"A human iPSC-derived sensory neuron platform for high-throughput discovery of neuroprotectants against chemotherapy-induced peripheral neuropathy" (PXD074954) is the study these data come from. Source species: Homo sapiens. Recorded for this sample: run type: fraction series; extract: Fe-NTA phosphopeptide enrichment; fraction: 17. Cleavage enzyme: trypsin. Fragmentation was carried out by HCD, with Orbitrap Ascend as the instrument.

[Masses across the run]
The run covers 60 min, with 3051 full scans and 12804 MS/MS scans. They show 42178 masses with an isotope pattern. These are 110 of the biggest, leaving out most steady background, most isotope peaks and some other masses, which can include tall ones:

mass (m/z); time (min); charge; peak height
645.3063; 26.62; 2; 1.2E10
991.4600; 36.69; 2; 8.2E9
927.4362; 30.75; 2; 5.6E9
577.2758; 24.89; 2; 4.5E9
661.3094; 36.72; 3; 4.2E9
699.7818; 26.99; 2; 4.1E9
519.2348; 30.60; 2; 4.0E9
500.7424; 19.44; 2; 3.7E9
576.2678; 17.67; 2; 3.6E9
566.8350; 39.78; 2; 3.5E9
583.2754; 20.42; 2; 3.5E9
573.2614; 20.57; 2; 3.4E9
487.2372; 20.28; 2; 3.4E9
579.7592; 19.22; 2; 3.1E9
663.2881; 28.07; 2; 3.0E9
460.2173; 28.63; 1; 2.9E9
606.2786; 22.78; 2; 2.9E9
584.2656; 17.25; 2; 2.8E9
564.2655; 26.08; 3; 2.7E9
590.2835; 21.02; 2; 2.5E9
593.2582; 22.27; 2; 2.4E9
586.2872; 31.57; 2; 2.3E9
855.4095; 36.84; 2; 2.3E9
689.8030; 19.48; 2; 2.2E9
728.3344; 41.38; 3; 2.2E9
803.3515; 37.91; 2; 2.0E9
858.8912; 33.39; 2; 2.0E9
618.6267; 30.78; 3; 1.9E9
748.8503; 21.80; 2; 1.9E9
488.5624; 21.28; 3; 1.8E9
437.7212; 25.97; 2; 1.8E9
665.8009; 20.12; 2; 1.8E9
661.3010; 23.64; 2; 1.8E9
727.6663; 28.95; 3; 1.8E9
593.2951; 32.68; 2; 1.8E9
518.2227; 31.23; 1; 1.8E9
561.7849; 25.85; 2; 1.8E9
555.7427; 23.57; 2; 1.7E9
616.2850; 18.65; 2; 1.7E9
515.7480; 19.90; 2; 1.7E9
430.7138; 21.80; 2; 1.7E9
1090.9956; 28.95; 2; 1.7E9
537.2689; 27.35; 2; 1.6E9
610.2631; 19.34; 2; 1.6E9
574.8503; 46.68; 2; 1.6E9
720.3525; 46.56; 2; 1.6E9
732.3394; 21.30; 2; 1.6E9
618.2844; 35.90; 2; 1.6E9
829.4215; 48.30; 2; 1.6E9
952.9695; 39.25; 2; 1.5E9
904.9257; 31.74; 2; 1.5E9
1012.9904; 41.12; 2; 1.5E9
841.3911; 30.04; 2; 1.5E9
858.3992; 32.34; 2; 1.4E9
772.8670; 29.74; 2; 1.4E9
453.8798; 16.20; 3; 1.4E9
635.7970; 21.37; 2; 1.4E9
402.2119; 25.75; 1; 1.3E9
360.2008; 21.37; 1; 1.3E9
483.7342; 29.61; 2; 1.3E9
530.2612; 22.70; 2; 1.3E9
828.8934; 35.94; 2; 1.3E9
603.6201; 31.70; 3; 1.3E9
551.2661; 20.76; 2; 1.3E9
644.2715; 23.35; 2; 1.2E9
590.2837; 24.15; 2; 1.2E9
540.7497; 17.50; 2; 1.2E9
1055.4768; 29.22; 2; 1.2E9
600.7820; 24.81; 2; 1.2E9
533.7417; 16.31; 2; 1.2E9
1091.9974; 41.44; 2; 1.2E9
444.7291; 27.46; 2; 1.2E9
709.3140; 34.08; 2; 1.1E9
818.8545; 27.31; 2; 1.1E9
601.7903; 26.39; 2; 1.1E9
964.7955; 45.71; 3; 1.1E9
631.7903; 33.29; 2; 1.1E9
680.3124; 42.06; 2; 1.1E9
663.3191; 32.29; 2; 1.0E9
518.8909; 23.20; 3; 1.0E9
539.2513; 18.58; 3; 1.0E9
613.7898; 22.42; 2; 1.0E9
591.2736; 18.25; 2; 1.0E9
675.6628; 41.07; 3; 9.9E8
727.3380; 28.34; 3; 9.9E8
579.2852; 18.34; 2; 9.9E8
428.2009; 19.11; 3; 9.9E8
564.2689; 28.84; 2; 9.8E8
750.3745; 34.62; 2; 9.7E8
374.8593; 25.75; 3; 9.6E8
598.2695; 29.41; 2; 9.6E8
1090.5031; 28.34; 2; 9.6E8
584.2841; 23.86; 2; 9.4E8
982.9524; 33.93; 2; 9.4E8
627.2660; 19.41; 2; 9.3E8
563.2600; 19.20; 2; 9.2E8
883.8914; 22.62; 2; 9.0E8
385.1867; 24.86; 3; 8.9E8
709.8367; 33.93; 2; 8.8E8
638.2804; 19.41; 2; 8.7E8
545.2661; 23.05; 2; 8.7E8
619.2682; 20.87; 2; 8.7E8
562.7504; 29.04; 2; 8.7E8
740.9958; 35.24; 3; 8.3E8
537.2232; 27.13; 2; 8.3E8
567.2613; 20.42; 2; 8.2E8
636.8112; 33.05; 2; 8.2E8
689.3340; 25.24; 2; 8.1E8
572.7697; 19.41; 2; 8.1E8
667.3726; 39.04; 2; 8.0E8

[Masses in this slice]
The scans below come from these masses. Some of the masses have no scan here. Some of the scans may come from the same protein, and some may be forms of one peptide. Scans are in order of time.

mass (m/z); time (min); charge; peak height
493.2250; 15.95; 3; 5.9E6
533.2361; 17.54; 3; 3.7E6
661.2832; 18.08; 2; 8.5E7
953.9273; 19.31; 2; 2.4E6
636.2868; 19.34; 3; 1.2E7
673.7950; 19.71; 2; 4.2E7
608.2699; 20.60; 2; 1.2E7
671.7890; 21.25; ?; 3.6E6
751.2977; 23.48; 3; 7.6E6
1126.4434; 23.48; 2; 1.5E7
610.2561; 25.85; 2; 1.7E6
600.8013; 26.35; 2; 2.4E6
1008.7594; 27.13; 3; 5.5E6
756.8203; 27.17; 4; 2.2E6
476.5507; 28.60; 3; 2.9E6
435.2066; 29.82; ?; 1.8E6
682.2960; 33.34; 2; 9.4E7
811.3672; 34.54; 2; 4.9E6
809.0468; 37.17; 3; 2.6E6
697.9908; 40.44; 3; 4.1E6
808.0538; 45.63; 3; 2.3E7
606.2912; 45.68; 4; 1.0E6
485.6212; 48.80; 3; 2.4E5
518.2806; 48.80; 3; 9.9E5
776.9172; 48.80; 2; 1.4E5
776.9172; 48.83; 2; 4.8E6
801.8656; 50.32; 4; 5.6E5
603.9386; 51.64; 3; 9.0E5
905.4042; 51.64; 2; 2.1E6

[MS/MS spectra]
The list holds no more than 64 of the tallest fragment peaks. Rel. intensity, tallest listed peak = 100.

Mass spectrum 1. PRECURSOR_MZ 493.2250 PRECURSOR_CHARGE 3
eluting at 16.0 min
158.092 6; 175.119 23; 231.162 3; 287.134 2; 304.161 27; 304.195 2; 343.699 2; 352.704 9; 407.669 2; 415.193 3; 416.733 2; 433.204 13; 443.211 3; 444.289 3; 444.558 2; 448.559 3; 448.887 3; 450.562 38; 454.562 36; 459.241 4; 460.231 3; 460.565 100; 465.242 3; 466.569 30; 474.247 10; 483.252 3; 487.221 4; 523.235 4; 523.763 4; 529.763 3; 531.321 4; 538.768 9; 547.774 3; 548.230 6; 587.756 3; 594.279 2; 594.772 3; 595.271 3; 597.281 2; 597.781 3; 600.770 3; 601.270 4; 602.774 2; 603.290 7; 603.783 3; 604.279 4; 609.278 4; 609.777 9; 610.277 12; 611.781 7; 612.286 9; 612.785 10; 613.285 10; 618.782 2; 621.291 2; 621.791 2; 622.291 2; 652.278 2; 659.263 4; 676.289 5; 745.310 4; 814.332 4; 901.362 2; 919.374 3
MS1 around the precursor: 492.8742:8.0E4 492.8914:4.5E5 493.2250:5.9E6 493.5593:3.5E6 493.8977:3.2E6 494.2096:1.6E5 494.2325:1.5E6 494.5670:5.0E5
Peak identities: y1-NH3 158.092 | y1 175.119 | b1++ 231.162 | y2-NH3 287.134 | y2 304.161 | b4-H3PO4++ 352.704 | y3-H2O 415.193 | b5-H3PO4++ 416.733 | y3 433.204 | p-H3PO4+++ 460.565 | b6-H3PO4++ 474.247 | p-H2O+++ 487.221 | b6++ 523.235 | b2-NH3 531.321 | b7-H3PO4++ 538.768 | y4 548.230 | b7++ 587.756 | b8-H3PO4++ 603.290 | b8++ 652.278 | y5-NH3 659.263 | y5 676.289 | y6-H3PO4 745.310 | y8-H3PO4 919.374
ID: (tmtpro)-RSSS(ph)QDEER (confidence 80%); or (tmtpro)-RSS(ph)SQDEER (confidence 15%)
Too few site-determining ions to place the modification firmly.

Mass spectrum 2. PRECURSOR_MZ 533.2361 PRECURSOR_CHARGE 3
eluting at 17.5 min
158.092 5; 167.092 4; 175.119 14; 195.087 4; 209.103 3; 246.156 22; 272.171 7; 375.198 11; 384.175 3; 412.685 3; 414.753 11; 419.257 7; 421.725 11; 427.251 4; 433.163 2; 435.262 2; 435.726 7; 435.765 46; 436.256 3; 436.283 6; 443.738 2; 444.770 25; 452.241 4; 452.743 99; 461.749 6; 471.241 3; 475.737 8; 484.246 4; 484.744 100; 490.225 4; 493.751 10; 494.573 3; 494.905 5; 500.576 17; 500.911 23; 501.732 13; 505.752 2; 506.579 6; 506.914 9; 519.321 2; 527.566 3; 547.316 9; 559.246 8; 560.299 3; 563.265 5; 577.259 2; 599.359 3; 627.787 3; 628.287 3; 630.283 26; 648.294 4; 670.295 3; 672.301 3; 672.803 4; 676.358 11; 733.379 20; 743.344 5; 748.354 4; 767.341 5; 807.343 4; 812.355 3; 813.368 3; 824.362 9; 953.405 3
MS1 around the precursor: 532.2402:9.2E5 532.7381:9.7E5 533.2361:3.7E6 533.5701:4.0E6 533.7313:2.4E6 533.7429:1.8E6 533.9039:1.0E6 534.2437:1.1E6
Peak identities: y1-NH3 158.092 | y1 175.119 | y2 246.156 | y3 375.198 | y7-H3PO4++ 384.175 | y8-H3PO4++ 412.685 | b1 419.257 | y7++ 433.163 | b5++ 435.726 | b6++ 471.241 | y4 490.225 | p-H3PO4+++ 500.576 | p-H3PO4+++ 13C 500.911 | b7-H3PO4++ 505.752 | a2 519.321 | b2 547.316 | y5-H3PO4 559.246 | b8-H3PO4++ 563.265 | b9-H3PO4++ 627.787 | b9-H3PO4++ 13C 628.287 | y6-H3PO4 630.283 | b3 676.358 | b4 733.379 | y7-H3PO4 767.341 | y8-H3PO4 824.362 | y9-H3PO4 953.405
ID: (tmtpro)-NQEGHAS(ph)DEAR (confidence 99%)

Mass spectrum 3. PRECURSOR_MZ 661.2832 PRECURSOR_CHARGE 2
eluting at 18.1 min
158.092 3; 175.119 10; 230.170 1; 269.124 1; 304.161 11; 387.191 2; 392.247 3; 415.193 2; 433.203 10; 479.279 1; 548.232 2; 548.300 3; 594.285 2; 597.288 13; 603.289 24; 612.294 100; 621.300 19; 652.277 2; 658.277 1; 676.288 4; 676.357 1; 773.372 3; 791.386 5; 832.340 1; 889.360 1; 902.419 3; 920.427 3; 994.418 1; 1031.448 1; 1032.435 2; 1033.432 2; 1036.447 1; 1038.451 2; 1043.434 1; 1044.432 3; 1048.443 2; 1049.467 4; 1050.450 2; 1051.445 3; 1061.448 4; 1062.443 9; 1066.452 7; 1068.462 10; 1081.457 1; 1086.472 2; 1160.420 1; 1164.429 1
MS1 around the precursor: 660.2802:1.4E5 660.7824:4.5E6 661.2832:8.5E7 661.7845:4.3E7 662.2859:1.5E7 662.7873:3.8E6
Peak identities: y1-NH3 158.092 | y1 175.119 | y2 304.161 | b1 392.247 | y3-H2O 415.193 | y3 433.203 | b2 479.279 | y4 548.232 | b3-H3PO4 548.300 | p-H3PO4++ 612.294 | p-H2O++ 652.277 | y5-H2O 658.277 | y5 676.288 | b4-H3PO4 676.357 | b5-H3PO4 791.386 | y7-H3PO4 832.340 | b5 889.360 | b6-H3PO4 920.427 | b7-H3PO4 1049.467
ID: (tmtpro)-SSS(ph)QDEER (confidence 95%)

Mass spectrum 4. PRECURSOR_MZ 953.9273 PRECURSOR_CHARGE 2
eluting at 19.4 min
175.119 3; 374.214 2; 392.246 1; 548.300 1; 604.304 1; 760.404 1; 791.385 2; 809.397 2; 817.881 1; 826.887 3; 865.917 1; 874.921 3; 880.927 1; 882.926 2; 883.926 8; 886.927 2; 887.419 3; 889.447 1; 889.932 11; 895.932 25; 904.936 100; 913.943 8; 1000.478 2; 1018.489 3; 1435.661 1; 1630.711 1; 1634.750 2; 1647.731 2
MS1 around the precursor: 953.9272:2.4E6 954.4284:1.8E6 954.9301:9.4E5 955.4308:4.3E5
Peak identities: y1 175.119 | y3 374.214 | b1 392.246 | b3-H3PO4 548.300 | y5 604.304 | y6 760.404 | b5-H3PO4 791.385 | b12-H3PO4++ 817.881 | y7 889.447 | p-H3PO4++ 904.936 | y8-H2O 1000.478 | y8 1018.489 | b10-H3PO4 1435.661 | b12-H3PO4 1634.750
ID: (tmtpro)-SSS(ph)QDEERTEAQR (confidence 50%); or (tmtpro)-SS(ph)SQDEERTEAQR (confidence 50%)
Too few site-determining ions to place the modification firmly.

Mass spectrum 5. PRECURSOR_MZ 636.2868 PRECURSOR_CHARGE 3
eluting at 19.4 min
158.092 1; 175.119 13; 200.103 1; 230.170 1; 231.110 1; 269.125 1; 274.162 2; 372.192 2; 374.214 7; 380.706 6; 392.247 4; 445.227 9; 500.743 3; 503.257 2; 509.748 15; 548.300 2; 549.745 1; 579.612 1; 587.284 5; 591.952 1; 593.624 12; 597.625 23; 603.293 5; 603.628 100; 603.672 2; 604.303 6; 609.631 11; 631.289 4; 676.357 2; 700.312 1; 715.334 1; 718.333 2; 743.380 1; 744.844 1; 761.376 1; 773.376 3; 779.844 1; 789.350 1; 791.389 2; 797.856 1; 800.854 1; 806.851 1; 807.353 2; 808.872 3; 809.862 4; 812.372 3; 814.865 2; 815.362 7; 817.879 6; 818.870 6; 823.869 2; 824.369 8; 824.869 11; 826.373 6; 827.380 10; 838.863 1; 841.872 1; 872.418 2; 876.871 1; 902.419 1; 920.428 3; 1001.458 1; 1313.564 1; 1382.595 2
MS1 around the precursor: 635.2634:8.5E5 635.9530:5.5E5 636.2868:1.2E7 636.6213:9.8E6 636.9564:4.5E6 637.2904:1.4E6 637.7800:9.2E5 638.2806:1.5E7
Peak identities: y1-NH3 158.092 | y1 175.119 | int(AQ) 200.103 | y6-NH3++ 372.192 | y3 374.214 | y6++ 380.706 | b1 392.247 | y7++ 445.227 | y8-H2O++ 500.743 | y4 503.257 | y8++ 509.748 | b3-H3PO4 548.300 | b8-H3PO4++ 603.293 | p-H3PO4+++ 603.628 | y5 604.303 | y10++ 631.289 | b4-H3PO4 676.357 | b10-H3PO4++ 718.333 | y6-NH3 743.380 | b5-H3PO4 791.389 | b12-H3PO4++ 817.879 | y7-NH3 872.418 | b6-H3PO4 920.428 | y8-NH3 1001.458
ID: (tmtpro)-SSS(ph)QDEERTEAQR (confidence 50%); or (tmtpro)-SS(ph)SQDEERTEAQR (confidence 45%)
Too few site-determining ions to place the modification firmly.

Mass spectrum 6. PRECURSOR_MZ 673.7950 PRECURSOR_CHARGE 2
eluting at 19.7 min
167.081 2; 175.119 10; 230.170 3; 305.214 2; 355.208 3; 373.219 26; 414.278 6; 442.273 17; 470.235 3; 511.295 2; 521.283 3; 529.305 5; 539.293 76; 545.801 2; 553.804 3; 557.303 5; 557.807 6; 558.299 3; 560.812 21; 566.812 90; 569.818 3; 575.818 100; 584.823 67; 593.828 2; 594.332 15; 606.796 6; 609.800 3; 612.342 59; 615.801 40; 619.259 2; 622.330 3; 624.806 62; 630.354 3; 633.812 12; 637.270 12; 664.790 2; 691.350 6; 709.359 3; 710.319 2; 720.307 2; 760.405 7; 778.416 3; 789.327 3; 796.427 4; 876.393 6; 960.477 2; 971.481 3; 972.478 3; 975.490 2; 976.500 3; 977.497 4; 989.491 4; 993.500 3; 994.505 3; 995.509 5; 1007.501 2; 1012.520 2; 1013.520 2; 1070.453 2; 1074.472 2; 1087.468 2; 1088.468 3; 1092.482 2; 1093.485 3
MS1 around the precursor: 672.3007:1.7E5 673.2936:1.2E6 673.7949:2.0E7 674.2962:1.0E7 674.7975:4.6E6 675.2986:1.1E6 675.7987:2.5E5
Peak identities: y1 175.119 | whole tag 305.214 | y3-H2O 355.208 | y3 373.219 | a1 414.278 | b1 442.273 | b2-H2O 511.295 | b2 529.305 | y5-H3PO4 539.293 | b3-H3PO4 612.342 | y5-H2O 619.259 | p-H3PO4++ 624.806 | y5 637.270 | p-H2O++ 664.790 | b3 710.319 | y6-H3PO4 720.307 | b5-H3PO4 876.393
ID: (tmtpro)-HST(ph)PS(ph)PTR (confidence 75%); or (tmtpro)-HST(ph)PSPT(ph)R (confidence 20%)
Too few site-determining ions to place the modification firmly.

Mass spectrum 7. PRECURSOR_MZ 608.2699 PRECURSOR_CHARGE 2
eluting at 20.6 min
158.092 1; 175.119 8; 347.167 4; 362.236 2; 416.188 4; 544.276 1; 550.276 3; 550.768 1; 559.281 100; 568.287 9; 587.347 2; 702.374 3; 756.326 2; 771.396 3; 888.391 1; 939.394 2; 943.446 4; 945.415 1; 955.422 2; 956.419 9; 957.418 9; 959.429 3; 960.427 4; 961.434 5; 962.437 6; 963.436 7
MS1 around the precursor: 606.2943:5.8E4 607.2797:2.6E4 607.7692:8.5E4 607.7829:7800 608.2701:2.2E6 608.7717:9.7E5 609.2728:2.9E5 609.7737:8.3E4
Peak identities: y1-NH3 158.092 | y1 175.119 | y3 347.167 | b1 362.236 | y4-H3PO4 416.188 | p-H3PO4++ 559.281 | b3 587.347 | b4 702.374 | y7-H3PO4 756.326 | b5-H3PO4 771.396 | b7-H3PO4 943.446
ID: (tmtpro)-GPQDS(ph)GDR (confidence 99%)

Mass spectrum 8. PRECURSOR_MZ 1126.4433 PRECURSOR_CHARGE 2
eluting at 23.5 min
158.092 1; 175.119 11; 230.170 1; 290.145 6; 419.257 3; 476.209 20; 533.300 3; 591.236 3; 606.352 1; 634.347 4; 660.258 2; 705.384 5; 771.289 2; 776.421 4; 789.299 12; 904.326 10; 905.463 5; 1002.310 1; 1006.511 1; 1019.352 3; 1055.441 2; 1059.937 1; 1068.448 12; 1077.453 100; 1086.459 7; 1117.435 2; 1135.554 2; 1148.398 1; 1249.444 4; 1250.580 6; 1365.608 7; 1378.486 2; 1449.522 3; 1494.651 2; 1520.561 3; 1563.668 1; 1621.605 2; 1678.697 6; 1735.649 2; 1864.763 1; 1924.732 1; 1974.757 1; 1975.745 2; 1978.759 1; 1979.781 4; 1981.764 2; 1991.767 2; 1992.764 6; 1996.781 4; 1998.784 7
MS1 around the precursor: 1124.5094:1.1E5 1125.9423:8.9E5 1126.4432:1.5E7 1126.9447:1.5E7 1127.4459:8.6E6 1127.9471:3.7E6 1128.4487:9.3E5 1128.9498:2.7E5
Peak identities: y1-NH3 158.092 | y1 175.119 | y2 290.145 | b1 419.257 | y4 476.209 | b2 533.300 | y5 591.236 | a3 606.352 | b3 634.347 | y6-H3PO4 660.258 | b4 705.384 | b5 776.421 | y7-H3PO4 789.299 | y8-H3PO4 904.326 | b6 905.463 | y8 1002.310 | b7 1006.511 | y9-H3PO4 1019.352 | p-H3PO4++ 1077.453 | p-H2O++ 1117.435 | b8 1135.554 | y10-H3PO4 1148.398 | y11-H3PO4 1249.444 | b9 1250.580 | b10 1365.608 | y12-H3PO4 1378.486 | y13-H3PO4 1449.522 | b11 1494.651 | y14-H3PO4 1520.561 | b12-H3PO4 1563.668 | y15-H3PO4 1621.605 | b13-H3PO4 1678.697 | y16-H3PO4 1735.649 | b15-H3PO4 1864.763 | b16-H3PO4 1979.781
ID: (tmtpro)-NNTAAETEDDES(ph)DGEDR (confidence 99%)

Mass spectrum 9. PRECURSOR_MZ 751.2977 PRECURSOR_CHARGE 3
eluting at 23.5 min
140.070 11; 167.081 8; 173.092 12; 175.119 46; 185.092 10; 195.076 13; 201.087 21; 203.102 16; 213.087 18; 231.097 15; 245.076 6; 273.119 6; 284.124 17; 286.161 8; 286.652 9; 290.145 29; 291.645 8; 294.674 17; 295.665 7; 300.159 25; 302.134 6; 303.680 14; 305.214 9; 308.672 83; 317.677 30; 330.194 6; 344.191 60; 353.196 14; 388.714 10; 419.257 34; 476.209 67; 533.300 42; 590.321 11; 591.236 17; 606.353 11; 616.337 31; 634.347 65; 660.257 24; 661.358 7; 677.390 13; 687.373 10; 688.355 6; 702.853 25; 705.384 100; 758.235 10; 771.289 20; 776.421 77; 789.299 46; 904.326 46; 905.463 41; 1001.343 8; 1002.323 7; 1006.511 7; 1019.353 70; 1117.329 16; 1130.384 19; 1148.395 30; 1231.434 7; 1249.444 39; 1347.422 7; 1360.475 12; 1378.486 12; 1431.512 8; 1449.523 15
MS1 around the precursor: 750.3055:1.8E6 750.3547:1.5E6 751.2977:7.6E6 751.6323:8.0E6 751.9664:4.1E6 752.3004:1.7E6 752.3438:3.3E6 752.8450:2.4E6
The same neutral mass as scan 8, at another charge and at about the same time. The peaks in common include scan 8's b4, b5, b6, b7, y1, y2, y4 and y5.
Peak identities: int(TA) 173.092 | y1 175.119 | int(AE) 201.087 | int(ET-CO) 203.102 | int(ET-H2O) 213.087 | int(ET) 231.097 | int(ED) 245.076 | y2-NH3 273.119 | int(AET-H2O) 284.124 | y2 290.145 | int(AET) 302.134 | whole tag 305.214 | b1 419.257 | y4 476.209 | b2 533.300 | y5 591.236 | a3 606.353 | b3-H2O 616.337 | b3 634.347 | y6-H3PO4 660.257 | a4 677.390 | b4-H2O 687.373 | b4-NH3 688.355 | b4 705.384 | y6 758.235 | b5 776.421 | y7-H3PO4 789.299 | y8-H3PO4 904.326 | b6 905.463 | b7 1006.511 | y9-H3PO4 1019.353 | y9 1117.329 | y10-H3PO4 1148.395 | y11-H3PO4 1249.444 | y11 1347.422 | y12-H3PO4 1378.486 | y13-H3PO4 1449.523
ID: (tmtpro)-NNTAAETEDDES(ph)DGEDR (confidence 99%)

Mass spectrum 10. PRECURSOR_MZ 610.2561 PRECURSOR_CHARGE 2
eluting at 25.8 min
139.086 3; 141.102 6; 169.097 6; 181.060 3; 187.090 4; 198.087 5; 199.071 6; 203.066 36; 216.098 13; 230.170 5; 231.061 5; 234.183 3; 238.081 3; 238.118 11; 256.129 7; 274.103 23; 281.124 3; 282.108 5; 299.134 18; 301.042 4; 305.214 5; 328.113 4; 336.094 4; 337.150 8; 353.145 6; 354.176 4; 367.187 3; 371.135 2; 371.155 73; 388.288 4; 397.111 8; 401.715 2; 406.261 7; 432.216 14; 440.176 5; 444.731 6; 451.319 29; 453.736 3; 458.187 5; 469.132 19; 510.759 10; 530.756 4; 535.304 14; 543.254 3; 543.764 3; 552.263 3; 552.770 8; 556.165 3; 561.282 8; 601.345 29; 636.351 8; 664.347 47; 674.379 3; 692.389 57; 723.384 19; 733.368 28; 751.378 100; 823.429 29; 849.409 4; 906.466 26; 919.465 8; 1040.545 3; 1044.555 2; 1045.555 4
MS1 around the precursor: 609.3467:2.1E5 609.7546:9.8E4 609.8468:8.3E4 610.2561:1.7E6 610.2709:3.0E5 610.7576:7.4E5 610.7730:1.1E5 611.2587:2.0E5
Peak identities: int(PA-CO) 141.102 | int(PA) 169.097 | y2-H3PO4 203.066 | int(SPA-H2O) 238.118 | int(SPA) 256.129 | y3-H3PO4 274.103 | y2 301.042 | whole tag 305.214 | int(PAS(ph)) 336.094 | y4-H3PO4 371.155 | b1 406.261 | y5-H3PO4 458.187 | y4 469.132 | b2 535.304 | y5 556.165 | a3 636.351 | b3 664.347 | a4 723.384 | b4-H2O 733.368 | b4 751.378 | b6 919.465
ID: (tmtpro)-TEESPAS(ph)D (confidence 99%)

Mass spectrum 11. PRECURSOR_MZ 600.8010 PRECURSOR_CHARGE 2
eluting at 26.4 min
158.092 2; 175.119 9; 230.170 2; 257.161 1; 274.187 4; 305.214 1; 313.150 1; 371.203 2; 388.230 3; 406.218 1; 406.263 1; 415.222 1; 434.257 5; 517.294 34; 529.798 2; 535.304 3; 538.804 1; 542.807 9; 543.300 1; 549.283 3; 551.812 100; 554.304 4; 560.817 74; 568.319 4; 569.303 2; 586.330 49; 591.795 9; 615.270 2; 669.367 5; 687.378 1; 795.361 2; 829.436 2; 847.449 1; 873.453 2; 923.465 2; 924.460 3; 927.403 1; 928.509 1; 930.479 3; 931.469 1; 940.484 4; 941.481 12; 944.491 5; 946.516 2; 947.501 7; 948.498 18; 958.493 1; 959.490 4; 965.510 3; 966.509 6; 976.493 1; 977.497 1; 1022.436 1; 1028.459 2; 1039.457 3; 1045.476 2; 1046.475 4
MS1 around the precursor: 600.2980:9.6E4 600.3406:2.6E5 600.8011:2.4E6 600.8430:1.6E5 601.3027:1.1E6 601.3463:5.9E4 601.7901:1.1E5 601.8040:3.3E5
Peak identities: y1-NH3 158.092 | y1 175.119 | y2-NH3 257.161 | y2 274.187 | whole tag 305.214 | int(PTN) 313.150 | y3-NH3 371.203 | y3 388.230 | a1 406.263 | b1 434.257 | b2-H3PO4 517.294 | p-H3PO4++ 551.812 | y5-H2O 568.319 | y5-NH3 569.303 | y5 586.330 | p-H2O++ 591.795 | b2 615.270 | y6-H3PO4 669.367 | b4-H2O 795.361 | b5-H3PO4 829.436 | b6-H3PO4 928.509
ID: (tmtpro)-ET(ph)PTNVR (confidence 99%)

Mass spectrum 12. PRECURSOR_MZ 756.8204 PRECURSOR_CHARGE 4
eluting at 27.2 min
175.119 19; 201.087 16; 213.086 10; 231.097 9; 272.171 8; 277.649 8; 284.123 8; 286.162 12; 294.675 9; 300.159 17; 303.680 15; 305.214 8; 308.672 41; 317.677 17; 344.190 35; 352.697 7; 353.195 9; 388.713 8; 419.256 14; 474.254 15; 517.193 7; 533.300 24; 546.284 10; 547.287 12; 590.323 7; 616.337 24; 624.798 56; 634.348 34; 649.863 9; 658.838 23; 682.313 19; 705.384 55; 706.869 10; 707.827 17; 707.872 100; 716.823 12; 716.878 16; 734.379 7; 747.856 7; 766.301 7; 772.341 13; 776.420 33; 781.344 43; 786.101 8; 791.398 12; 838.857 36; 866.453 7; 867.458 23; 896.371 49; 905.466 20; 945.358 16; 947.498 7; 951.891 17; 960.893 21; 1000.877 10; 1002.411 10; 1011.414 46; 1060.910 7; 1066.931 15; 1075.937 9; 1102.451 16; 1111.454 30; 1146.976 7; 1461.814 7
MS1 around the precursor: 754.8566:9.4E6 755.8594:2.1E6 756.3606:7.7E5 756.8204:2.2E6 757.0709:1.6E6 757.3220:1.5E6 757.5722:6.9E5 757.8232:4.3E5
Compared with scan 8, this peptide measures about 772.38 Da heavier. Shared peaks include that scan's b1, b2, b3, b4, b5, b6 and y1.
Peak identities: y1 175.119 | int(AE) 201.087 | int(ET-H2O) 213.086 | int(ET) 231.097 | whole tag 305.214 | b1 419.256 | y10++ 474.254 | b2 533.300 | b3-H2O 616.337 | y13++ 624.798 | b3 634.348 | y14++ 682.313 | b4 705.384 | y15-H3PO4++ 716.823 | y8 734.379 | b5 776.420 | y16-H3PO4++ 781.344 | y9 791.398 | y17-H3PO4++ 838.857 | y18-H3PO4++ 896.371 | b6 905.466 | y18++ 945.358 | y10 947.498 | y19-H3PO4++ 960.893 | y19-H2O++ 1000.877 | y20-H3PO4++ 1011.414 | y21-H3PO4++ 1075.937 | y22-H3PO4++ 1111.454 | y23-H3PO4++ 1146.976
ID: (tmtpro)-NNTAAETEDDES(ph)DGEDRGGGTSGSLR (confidence 99%)

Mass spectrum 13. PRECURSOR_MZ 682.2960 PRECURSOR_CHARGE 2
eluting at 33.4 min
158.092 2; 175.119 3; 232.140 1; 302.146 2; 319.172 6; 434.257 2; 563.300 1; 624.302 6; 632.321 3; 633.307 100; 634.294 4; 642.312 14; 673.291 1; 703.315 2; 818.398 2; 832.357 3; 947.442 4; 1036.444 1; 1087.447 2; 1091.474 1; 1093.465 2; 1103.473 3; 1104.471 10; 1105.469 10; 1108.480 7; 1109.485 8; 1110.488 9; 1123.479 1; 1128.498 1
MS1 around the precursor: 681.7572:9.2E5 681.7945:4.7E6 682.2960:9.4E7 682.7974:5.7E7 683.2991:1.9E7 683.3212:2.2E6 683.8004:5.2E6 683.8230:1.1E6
Peak identities: y1-NH3 158.092 | y1 175.119 | y2 232.140 | y3-NH3 302.146 | y3 319.172 | b1 434.257 | b2 563.300 | b3-H3PO4 632.321 | p-H3PO4++ 633.307 | y5 634.294 | p-H2O++ 673.291 | y6-H3PO4 703.315 | b4-H3PO4 818.398 | y7-H3PO4 832.357 | b5-H3PO4 947.442
ID: (tmtpro)-EES(ph)WESGR (confidence 99%)

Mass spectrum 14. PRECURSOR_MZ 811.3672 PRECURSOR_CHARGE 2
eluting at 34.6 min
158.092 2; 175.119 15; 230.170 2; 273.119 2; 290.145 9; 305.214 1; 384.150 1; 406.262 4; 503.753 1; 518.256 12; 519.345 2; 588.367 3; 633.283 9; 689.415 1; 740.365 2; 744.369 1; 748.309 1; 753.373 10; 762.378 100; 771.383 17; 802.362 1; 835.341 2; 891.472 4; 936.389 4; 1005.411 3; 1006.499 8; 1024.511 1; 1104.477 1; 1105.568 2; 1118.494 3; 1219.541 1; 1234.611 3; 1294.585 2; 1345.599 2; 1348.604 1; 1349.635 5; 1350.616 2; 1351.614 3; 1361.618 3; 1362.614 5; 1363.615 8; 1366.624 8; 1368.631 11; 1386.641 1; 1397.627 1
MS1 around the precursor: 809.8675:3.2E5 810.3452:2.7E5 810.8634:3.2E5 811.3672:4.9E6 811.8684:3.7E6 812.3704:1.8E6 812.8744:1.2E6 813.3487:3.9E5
Peak identities: y1-NH3 158.092 | y1 175.119 | y2-NH3 273.119 | y2 290.145 | whole tag 305.214 | b1 406.262 | y4 518.256 | b2 519.345 | b3-H3PO4 588.367 | y5 633.283 | b4-H3PO4 689.415 | y6 748.309 | p-H3PO4++ 762.378 | p-H2O++ 802.362 | y7 835.341 | b6-H3PO4 891.472 | y8 936.389 | y9-H3PO4 1005.411 | b7-H3PO4 1006.499 | b7 1104.477 | b8-H3PO4 1105.568 | y10-H3PO4 1118.494 | b9-H3PO4 1234.611 | b10-H3PO4 1349.635
ID: (tmtpro)-TLS(ph)TSDDVEDR (confidence 98%)

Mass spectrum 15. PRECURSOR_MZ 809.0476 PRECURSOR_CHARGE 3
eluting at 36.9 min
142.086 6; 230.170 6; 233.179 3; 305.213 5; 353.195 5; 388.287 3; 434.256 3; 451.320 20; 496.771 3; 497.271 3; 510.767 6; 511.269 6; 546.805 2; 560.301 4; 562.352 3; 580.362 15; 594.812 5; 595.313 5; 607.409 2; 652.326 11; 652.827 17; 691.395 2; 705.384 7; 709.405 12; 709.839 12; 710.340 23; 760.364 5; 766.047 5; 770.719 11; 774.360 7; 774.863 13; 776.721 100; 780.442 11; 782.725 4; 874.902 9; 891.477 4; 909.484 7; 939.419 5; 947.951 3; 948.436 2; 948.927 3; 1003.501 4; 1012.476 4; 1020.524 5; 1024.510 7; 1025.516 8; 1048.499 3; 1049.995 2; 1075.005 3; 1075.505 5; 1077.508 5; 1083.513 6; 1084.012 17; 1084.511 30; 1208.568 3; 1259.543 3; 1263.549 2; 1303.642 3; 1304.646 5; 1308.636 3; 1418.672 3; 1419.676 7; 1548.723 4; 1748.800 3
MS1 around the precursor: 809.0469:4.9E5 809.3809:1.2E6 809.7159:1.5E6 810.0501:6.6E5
Peak identities: whole tag 305.213 | y1 451.320 | y2-H2O 562.352 | y2 580.362 | y3-H2O 691.395 | y3 709.405 | y10++ 774.863 | y12++ 874.902 | b9 1419.676 | y10 1548.723 | y12 1748.800
ID: (tmtpro)-QY(ph)LSSLDVET(ph)DEEK(tmtpro) via the M+1 peak (confidence 25%); or (tmtpro)-EEMEMEIMEMEEEK(tmtpro) (confidence 5%)
Another sequence also explains some of the peaks.

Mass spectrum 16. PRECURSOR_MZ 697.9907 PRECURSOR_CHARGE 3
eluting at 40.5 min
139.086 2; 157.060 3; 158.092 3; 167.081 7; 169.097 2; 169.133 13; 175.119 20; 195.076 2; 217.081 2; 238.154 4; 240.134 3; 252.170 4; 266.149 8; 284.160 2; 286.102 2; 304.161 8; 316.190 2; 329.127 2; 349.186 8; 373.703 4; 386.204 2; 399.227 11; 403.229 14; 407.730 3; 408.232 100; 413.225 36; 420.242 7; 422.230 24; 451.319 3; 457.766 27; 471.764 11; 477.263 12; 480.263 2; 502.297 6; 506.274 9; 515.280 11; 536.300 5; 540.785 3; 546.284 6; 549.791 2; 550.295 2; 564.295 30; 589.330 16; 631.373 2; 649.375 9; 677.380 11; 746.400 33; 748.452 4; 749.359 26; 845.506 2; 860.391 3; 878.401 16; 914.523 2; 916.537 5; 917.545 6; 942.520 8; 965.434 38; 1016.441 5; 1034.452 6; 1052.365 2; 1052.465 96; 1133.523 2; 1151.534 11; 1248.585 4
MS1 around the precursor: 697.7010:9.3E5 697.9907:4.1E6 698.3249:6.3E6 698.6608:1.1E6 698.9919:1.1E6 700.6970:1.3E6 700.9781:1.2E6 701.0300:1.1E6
Peak identities: y1-NH3 158.092 | y1 175.119 | int(SE) 217.081 | int(PVS-H2O) 266.149 | int(PVS) 284.160 | y2 304.161 | y3-NH3 386.204 | y3 403.229 | b1 420.242 | b2 477.263 | y4 502.297 | a3 536.300 | b3-H2O 546.284 | b3 564.295 | y5 589.330 | b4 677.380 | b5-H3PO4 746.400 | y6 749.359 | y7-H2O 860.391 | y7 878.401 | b7-H3PO4 942.520 | y8 965.434 | y9-H2O 1034.452 | y9 1052.465 | y10-H2O 1133.523 | y10 1151.534 | y11 1248.585
ID: (tmtpro)-DGSIS(ph)PVSSEC(cam)SVVER (confidence 99%)

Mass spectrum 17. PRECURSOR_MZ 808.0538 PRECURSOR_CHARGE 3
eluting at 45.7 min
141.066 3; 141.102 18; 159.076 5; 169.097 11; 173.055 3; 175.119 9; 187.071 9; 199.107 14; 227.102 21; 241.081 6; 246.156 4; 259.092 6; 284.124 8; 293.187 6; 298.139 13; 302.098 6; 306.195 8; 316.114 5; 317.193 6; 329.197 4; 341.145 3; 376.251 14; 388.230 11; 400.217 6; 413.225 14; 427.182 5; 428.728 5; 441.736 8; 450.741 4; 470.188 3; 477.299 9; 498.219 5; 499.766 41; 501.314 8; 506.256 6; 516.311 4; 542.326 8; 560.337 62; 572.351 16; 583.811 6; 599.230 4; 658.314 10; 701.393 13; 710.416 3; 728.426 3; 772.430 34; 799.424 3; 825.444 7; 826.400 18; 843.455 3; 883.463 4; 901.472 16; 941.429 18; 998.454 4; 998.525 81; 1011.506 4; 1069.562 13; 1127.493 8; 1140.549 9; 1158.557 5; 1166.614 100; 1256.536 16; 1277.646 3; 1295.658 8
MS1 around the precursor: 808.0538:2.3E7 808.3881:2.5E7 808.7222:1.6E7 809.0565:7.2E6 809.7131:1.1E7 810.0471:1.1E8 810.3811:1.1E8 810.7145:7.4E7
Peak identities: int(PA-CO) 141.102 | int(AD-CO) 159.076 | int(PA) 169.097 | int(DG) 173.055 | y1 175.119 | int(AD) 187.071 | int(EP-CO) 199.107 | int(EP) 227.102 | int(EE-H2O) 241.081 | y2 246.156 | int(EE) 259.092 | int(PAD) 284.124 | int(EPA) 298.139 | int(DGE) 302.098 | int(GEE) 316.114 | y3 317.193 | int(PADG) 341.145 | b1 376.251 | y4 388.230 | int(EEPA) 427.182 | int(PADGE) 470.188 | b2 477.299 | int(PEAEA) 498.219 | y10++ 499.766 | y5 501.314 | b3-H3PO4 560.337 | y6 572.351 | y12++ 583.811 | int(PADGEE) 599.230 | b3 658.314 | y7 701.393 | b5-H3PO4 728.426 | y8 772.430 | b5 826.400 | b6-H3PO4 843.455 | y9-H2O 883.463 | y9 901.472 | b6 941.429 | b7 998.454 | y10 998.525 | y11 1069.562 | b8 1127.493 | b9-H3PO4 1158.557 | y12 1166.614 | b9 1256.536 | y13-H2O 1277.646 | y13 1295.658
ID: (tmtpro)-ATT(ph)PADGEEPAPEAEALAAAR (confidence 98%)

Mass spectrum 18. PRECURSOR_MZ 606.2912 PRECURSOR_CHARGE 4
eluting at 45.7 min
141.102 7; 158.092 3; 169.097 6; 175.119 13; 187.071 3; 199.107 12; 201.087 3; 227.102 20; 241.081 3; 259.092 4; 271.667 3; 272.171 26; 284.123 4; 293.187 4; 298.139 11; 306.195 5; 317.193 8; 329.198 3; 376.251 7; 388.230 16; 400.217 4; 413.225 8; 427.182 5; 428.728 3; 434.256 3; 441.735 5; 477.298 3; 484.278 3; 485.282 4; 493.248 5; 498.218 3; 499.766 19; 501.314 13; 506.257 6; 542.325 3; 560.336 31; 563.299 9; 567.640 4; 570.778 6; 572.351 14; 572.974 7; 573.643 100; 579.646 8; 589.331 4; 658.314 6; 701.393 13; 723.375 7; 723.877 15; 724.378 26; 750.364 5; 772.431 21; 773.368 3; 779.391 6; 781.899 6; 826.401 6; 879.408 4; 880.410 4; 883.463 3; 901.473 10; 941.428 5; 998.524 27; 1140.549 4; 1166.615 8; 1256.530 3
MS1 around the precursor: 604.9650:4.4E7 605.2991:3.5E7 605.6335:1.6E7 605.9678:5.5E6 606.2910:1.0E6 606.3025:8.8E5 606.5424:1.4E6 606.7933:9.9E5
The same neutral mass as scan 17, in a different charge state and at about the same time. Shared peaks include scan 17's y5, y6, y7, y8, y9, y10, y10++ and y12.
Peak identities: y1-NH3 158.092 | y1 175.119 | int(PAD) 284.123 | int(EPA) 298.139 | y3 317.193 | b1 376.251 | y4 388.230 | int(EEPA) 427.182 | b2 477.298 | int(PEAEA) 498.218 | y10++ 499.766 | y5 501.314 | b3-H3PO4 560.336 | y6 572.351 | b3 658.314 | y7 701.393 | y8 772.431 | b5 826.401 | y9-H2O 883.463 | y9 901.473 | b6 941.428 | y10 998.524 | y12 1166.615 | b9 1256.530
ID: (tmtpro)-ATT(ph)PADGEEPAPEAEALAAAR (confidence 95%)

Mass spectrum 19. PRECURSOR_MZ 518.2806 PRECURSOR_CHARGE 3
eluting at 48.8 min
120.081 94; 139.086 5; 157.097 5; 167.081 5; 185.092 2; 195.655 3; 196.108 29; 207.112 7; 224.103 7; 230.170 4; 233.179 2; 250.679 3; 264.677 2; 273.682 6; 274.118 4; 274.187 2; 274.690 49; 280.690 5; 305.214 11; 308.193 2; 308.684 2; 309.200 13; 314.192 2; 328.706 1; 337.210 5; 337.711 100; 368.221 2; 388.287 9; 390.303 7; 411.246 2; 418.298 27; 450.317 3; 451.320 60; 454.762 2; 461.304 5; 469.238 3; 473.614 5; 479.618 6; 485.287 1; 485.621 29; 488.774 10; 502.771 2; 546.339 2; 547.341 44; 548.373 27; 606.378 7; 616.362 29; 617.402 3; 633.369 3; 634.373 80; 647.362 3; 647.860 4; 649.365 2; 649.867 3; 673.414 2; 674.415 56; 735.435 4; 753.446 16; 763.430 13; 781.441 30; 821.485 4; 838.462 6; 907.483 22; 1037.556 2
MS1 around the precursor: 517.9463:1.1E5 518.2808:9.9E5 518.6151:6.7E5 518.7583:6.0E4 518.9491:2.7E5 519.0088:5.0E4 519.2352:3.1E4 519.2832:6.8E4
Peak identities: immonium F 120.081 | y2++ 274.690 | whole tag 305.214 | y3-H3PO4++ 309.200 | y4-H3PO4++ 337.711 | a1 390.303 | y5-H3PO4++ 411.246 | b1 418.298 | y1 451.320 | y6-H3PO4++ 454.762 | p-H3PO4+++ 485.621 | b2 547.341 | y2 548.373 | a3 606.378 | b3-H2O 616.362 | b3 634.373 | y4-H3PO4 674.415 | a4 753.446 | b4-H2O 763.430 | b4 781.441 | y5-H3PO4 821.485 | b5 838.462 | b6-H3PO4 907.483 | y7-H3PO4 1037.556
ID: (tmtpro)-IESFGS(ph)PK(tmtpro) (confidence 99%)

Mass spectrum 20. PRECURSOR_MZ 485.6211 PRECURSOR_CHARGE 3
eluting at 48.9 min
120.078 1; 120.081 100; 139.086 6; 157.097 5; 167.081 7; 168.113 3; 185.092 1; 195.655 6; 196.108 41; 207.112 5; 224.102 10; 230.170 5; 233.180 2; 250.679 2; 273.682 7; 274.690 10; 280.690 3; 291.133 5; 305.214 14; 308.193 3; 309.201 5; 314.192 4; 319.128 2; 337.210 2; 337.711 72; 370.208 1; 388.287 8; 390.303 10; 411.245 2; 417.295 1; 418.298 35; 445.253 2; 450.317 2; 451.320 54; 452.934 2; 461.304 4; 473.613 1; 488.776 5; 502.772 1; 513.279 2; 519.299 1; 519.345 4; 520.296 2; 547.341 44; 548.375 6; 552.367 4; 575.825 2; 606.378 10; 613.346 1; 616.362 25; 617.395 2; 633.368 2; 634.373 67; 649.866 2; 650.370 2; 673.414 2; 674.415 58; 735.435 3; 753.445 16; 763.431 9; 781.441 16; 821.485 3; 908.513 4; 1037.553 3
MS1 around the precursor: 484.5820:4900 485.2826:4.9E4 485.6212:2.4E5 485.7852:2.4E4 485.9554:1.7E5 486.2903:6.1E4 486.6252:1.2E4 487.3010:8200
Relative to scan 19, the neutral mass is about 97.98 Da lighter. The peaks in common include scan 19's b1, b2, b3, b4, y1, y2 and y2++.
Peak identities: immonium F 120.081 | int(S(-h2o)P-CO) 139.086 | int(S(-h2o)P) 167.081 | int(GS(-h2o)P) 224.102 | y2++ 274.690 | whole tag 305.214 | y3++ 309.201 | y4++ 337.711 | a1 390.303 | y5++ 411.245 | b1 418.298 | y1 451.320 | a2 519.345 | b2 547.341 | y2 548.375 | a3 606.378 | b3-H2O 616.362 | y3 617.395 | b3 634.373 | y4 674.415 | a4 753.445 | b4-H2O 763.431 | b4 781.441 | y5 821.485 | y6 908.513 | y7 1037.553
ID: (tmtpro)-IESFGS(-h2o)PK(tmtpro) (confidence 90%)

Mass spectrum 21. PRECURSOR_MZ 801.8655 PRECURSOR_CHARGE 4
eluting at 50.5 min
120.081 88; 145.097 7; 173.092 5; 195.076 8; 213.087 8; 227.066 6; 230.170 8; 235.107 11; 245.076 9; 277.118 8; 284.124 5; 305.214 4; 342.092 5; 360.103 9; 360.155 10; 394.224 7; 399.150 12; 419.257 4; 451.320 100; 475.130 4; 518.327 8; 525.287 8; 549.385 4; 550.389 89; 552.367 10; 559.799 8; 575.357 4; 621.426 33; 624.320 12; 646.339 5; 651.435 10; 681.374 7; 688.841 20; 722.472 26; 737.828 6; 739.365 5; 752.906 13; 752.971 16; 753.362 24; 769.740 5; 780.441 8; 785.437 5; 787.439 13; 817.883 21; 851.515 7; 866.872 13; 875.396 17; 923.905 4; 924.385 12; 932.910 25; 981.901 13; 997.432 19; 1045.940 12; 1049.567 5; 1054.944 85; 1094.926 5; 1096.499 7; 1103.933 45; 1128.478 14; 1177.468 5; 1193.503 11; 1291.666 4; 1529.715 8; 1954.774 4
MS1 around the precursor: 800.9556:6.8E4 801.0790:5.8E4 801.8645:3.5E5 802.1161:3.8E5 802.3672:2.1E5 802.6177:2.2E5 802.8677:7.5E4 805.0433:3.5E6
Peak identities: immonium F 120.081 | int(TA-CO) 145.097 | int(TA) 173.092 | int(PD) 213.087 | int(ED-H2O) 227.066 | int(ED) 245.076 | int(FE) 277.118 | whole tag 305.214 | int(EDD-H2O) 342.092 | int(EDD) 360.103 | b4++ 394.224 | b1 419.257 | y1 451.320 | int(DDED) 475.130 | b6++ 525.287 | y2 550.389 | b7-H3PO4++ 559.799 | b2 575.357 | y3 621.426 | b8-H3PO4++ 624.320 | b9-H3PO4++ 688.841 | y4 722.472 | b9++ 737.828 | b10-H3PO4++ 753.362 | b4 787.439 | b11-H3PO4++ 817.883 | y5 851.515 | b11++ 866.872 | b12-H3PO4++ 875.396 | b12++ 924.385 | b13-H3PO4++ 932.910 | b13++ 981.901 | b14-H3PO4++ 997.432 | b6 1049.567 | b15-H3PO4++ 1054.944 | b15-H2O++ 1094.926 | b15++ 1103.933 | b16-H3PO4++ 1128.478 | b16++ 1177.468
ID: (tmtpro)-NRPDYVS(ph)EEEEDDEDFETAVK(tmtpro) (confidence 99%)

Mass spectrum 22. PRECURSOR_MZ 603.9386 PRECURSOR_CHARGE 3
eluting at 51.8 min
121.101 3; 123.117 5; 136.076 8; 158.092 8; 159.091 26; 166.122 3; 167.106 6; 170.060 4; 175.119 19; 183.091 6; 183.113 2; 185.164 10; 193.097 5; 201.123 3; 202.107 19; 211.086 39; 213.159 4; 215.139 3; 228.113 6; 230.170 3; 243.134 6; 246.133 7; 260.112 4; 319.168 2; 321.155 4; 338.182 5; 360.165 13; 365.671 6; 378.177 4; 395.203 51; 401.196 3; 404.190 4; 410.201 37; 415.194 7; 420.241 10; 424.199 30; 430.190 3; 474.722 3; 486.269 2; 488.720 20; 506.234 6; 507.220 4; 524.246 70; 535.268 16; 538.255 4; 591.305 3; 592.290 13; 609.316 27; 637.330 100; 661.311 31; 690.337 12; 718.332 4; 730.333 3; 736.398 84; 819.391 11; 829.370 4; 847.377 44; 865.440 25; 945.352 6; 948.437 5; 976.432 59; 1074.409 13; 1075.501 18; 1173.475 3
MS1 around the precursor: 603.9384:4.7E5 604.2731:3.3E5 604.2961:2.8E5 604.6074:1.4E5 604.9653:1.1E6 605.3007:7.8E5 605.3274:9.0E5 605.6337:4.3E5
Peak identities: immonium Y 136.076 | y1-NH3 158.092 | immonium W 159.091 | y1 175.119 | int(VI-CO) 185.164 | int(VI) 213.159 | int(IE-CO) 215.139 | int(IE) 243.134 | y5++ 319.168 | y2-NH3 321.155 | y2 338.182 | y3-NH3 378.177 | y3 395.203 | int(WEV) 415.194 | b1 420.241 | y4-H2O 506.234 | y4-NH3 507.220 | y4 524.246 | b2 535.268 | b3 592.290 | y5 637.330 | b4-H3PO4 661.311 | y6 736.398 | y7 865.440 | b6-H3PO4 976.432 | b6 1074.409 | b7-H3PO4 1075.501 | b7 1173.475
ID: (tmtpro)-DDGS(ph)WEVIEGYR (confidence 99%)

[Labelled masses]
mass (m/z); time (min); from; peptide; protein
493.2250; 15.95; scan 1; (tmtpro)-RSSS(ph)QDEER (site uncertain); SPATA13
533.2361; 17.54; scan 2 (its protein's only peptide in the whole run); (tmtpro)-NQEGHAS(ph)DEAR; ZNFX1 (rests on one peptide)
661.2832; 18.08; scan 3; (tmtpro)-SSS(ph)QDEER; SPATA13
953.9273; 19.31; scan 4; (tmtpro)-SSS(ph)QDEERTEAQR (site uncertain); SPATA13
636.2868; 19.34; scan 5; (tmtpro)-SSS(ph)QDEERTEAQR (site uncertain); SPATA13
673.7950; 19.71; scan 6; (tmtpro)-HST(ph)PS(ph)PTR (site uncertain); RANBP2
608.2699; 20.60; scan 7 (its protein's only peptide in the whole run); (tmtpro)-GPQDS(ph)GDR; CRACDL (rests on one peptide)
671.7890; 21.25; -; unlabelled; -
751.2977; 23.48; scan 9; (tmtpro)-NNTAAETEDDES(ph)DGEDR; NIPBL
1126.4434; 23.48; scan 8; (tmtpro)-NNTAAETEDDES(ph)DGEDR; NIPBL
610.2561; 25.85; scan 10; (tmtpro)-TEESPAS(ph)D; HMGN1
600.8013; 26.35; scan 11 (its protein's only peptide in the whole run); (tmtpro)-ET(ph)PTNVR; SPIRE1 (rests on one peptide)
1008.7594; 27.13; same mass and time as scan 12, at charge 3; (tmtpro)-NNTAAETEDDES(ph)DGEDRGGGTSGSLR; NIPBL
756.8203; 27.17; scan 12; (tmtpro)-NNTAAETEDDES(ph)DGEDRGGGTSGSLR; NIPBL
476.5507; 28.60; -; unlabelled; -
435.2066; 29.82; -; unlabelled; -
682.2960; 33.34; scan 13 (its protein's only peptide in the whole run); (tmtpro)-EES(ph)WESGR; LUC7L (rests on one peptide)
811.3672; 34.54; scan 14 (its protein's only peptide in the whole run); (tmtpro)-TLS(ph)TSDDVEDR; EXOC4 (rests on one peptide)
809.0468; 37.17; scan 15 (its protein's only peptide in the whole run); (tmtpro)-QY(ph)LSSLDVET(ph)DEEK(tmtpro) via the M+1 peak (only a guess); RAPGEF6, if the peptide is right (rests on one peptide)
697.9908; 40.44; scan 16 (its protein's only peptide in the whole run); (tmtpro)-DGSIS(ph)PVSSEC(cam)SVVER; ZBTB44 (rests on one peptide)
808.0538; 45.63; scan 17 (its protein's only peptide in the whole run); (tmtpro)-ATT(ph)PADGEEPAPEAEALAAAR; TP53RK (rests on one peptide)
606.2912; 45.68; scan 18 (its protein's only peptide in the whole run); (tmtpro)-ATT(ph)PADGEEPAPEAEALAAAR; TP53RK (rests on one peptide)
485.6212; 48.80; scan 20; (tmtpro)-IESFGS(-h2o)PK(tmtpro); RANBP2
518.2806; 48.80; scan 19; (tmtpro)-IESFGS(ph)PK(tmtpro); RANBP2
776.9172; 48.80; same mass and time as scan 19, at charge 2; (tmtpro)-IESFGS(ph)PK(tmtpro); RANBP2
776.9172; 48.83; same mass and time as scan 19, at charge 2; (tmtpro)-IESFGS(ph)PK(tmtpro); RANBP2
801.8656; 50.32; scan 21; (tmtpro)-NRPDYVS(ph)EEEEDDEDFETAVK(tmtpro); RANBP2
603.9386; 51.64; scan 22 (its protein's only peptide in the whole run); (tmtpro)-DDGS(ph)WEVIEGYR; GLUD2 (or a close relative) (rests on one peptide)
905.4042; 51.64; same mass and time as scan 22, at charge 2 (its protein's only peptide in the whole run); (tmtpro)-DDGS(ph)WEVIEGYR; GLUD2 (or a close relative) (rests on one peptide)

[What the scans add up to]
- Scans 1, 3, 4 and 5: 3 peptides of Isoform 6 of Spermatogenesis-associated protein 13 (SPATA13, Q96N96-6). These scans cover residues 560-573 of its 1277 residues.
- Scans 6, 19, 20 and 21: 3 peptides of E3 SUMO-protein ligase RanBP2 (RANBP2, P49792). These scans cover residues 777-784, 2662-2682 and 3202-3209 of its 3224 residues.
- Scans 8, 9 and 12: 2 peptides of Nipped-B-like protein (NIPBL, Q6KC79). These scans cover residues 2661-2686 of its 2804 residues.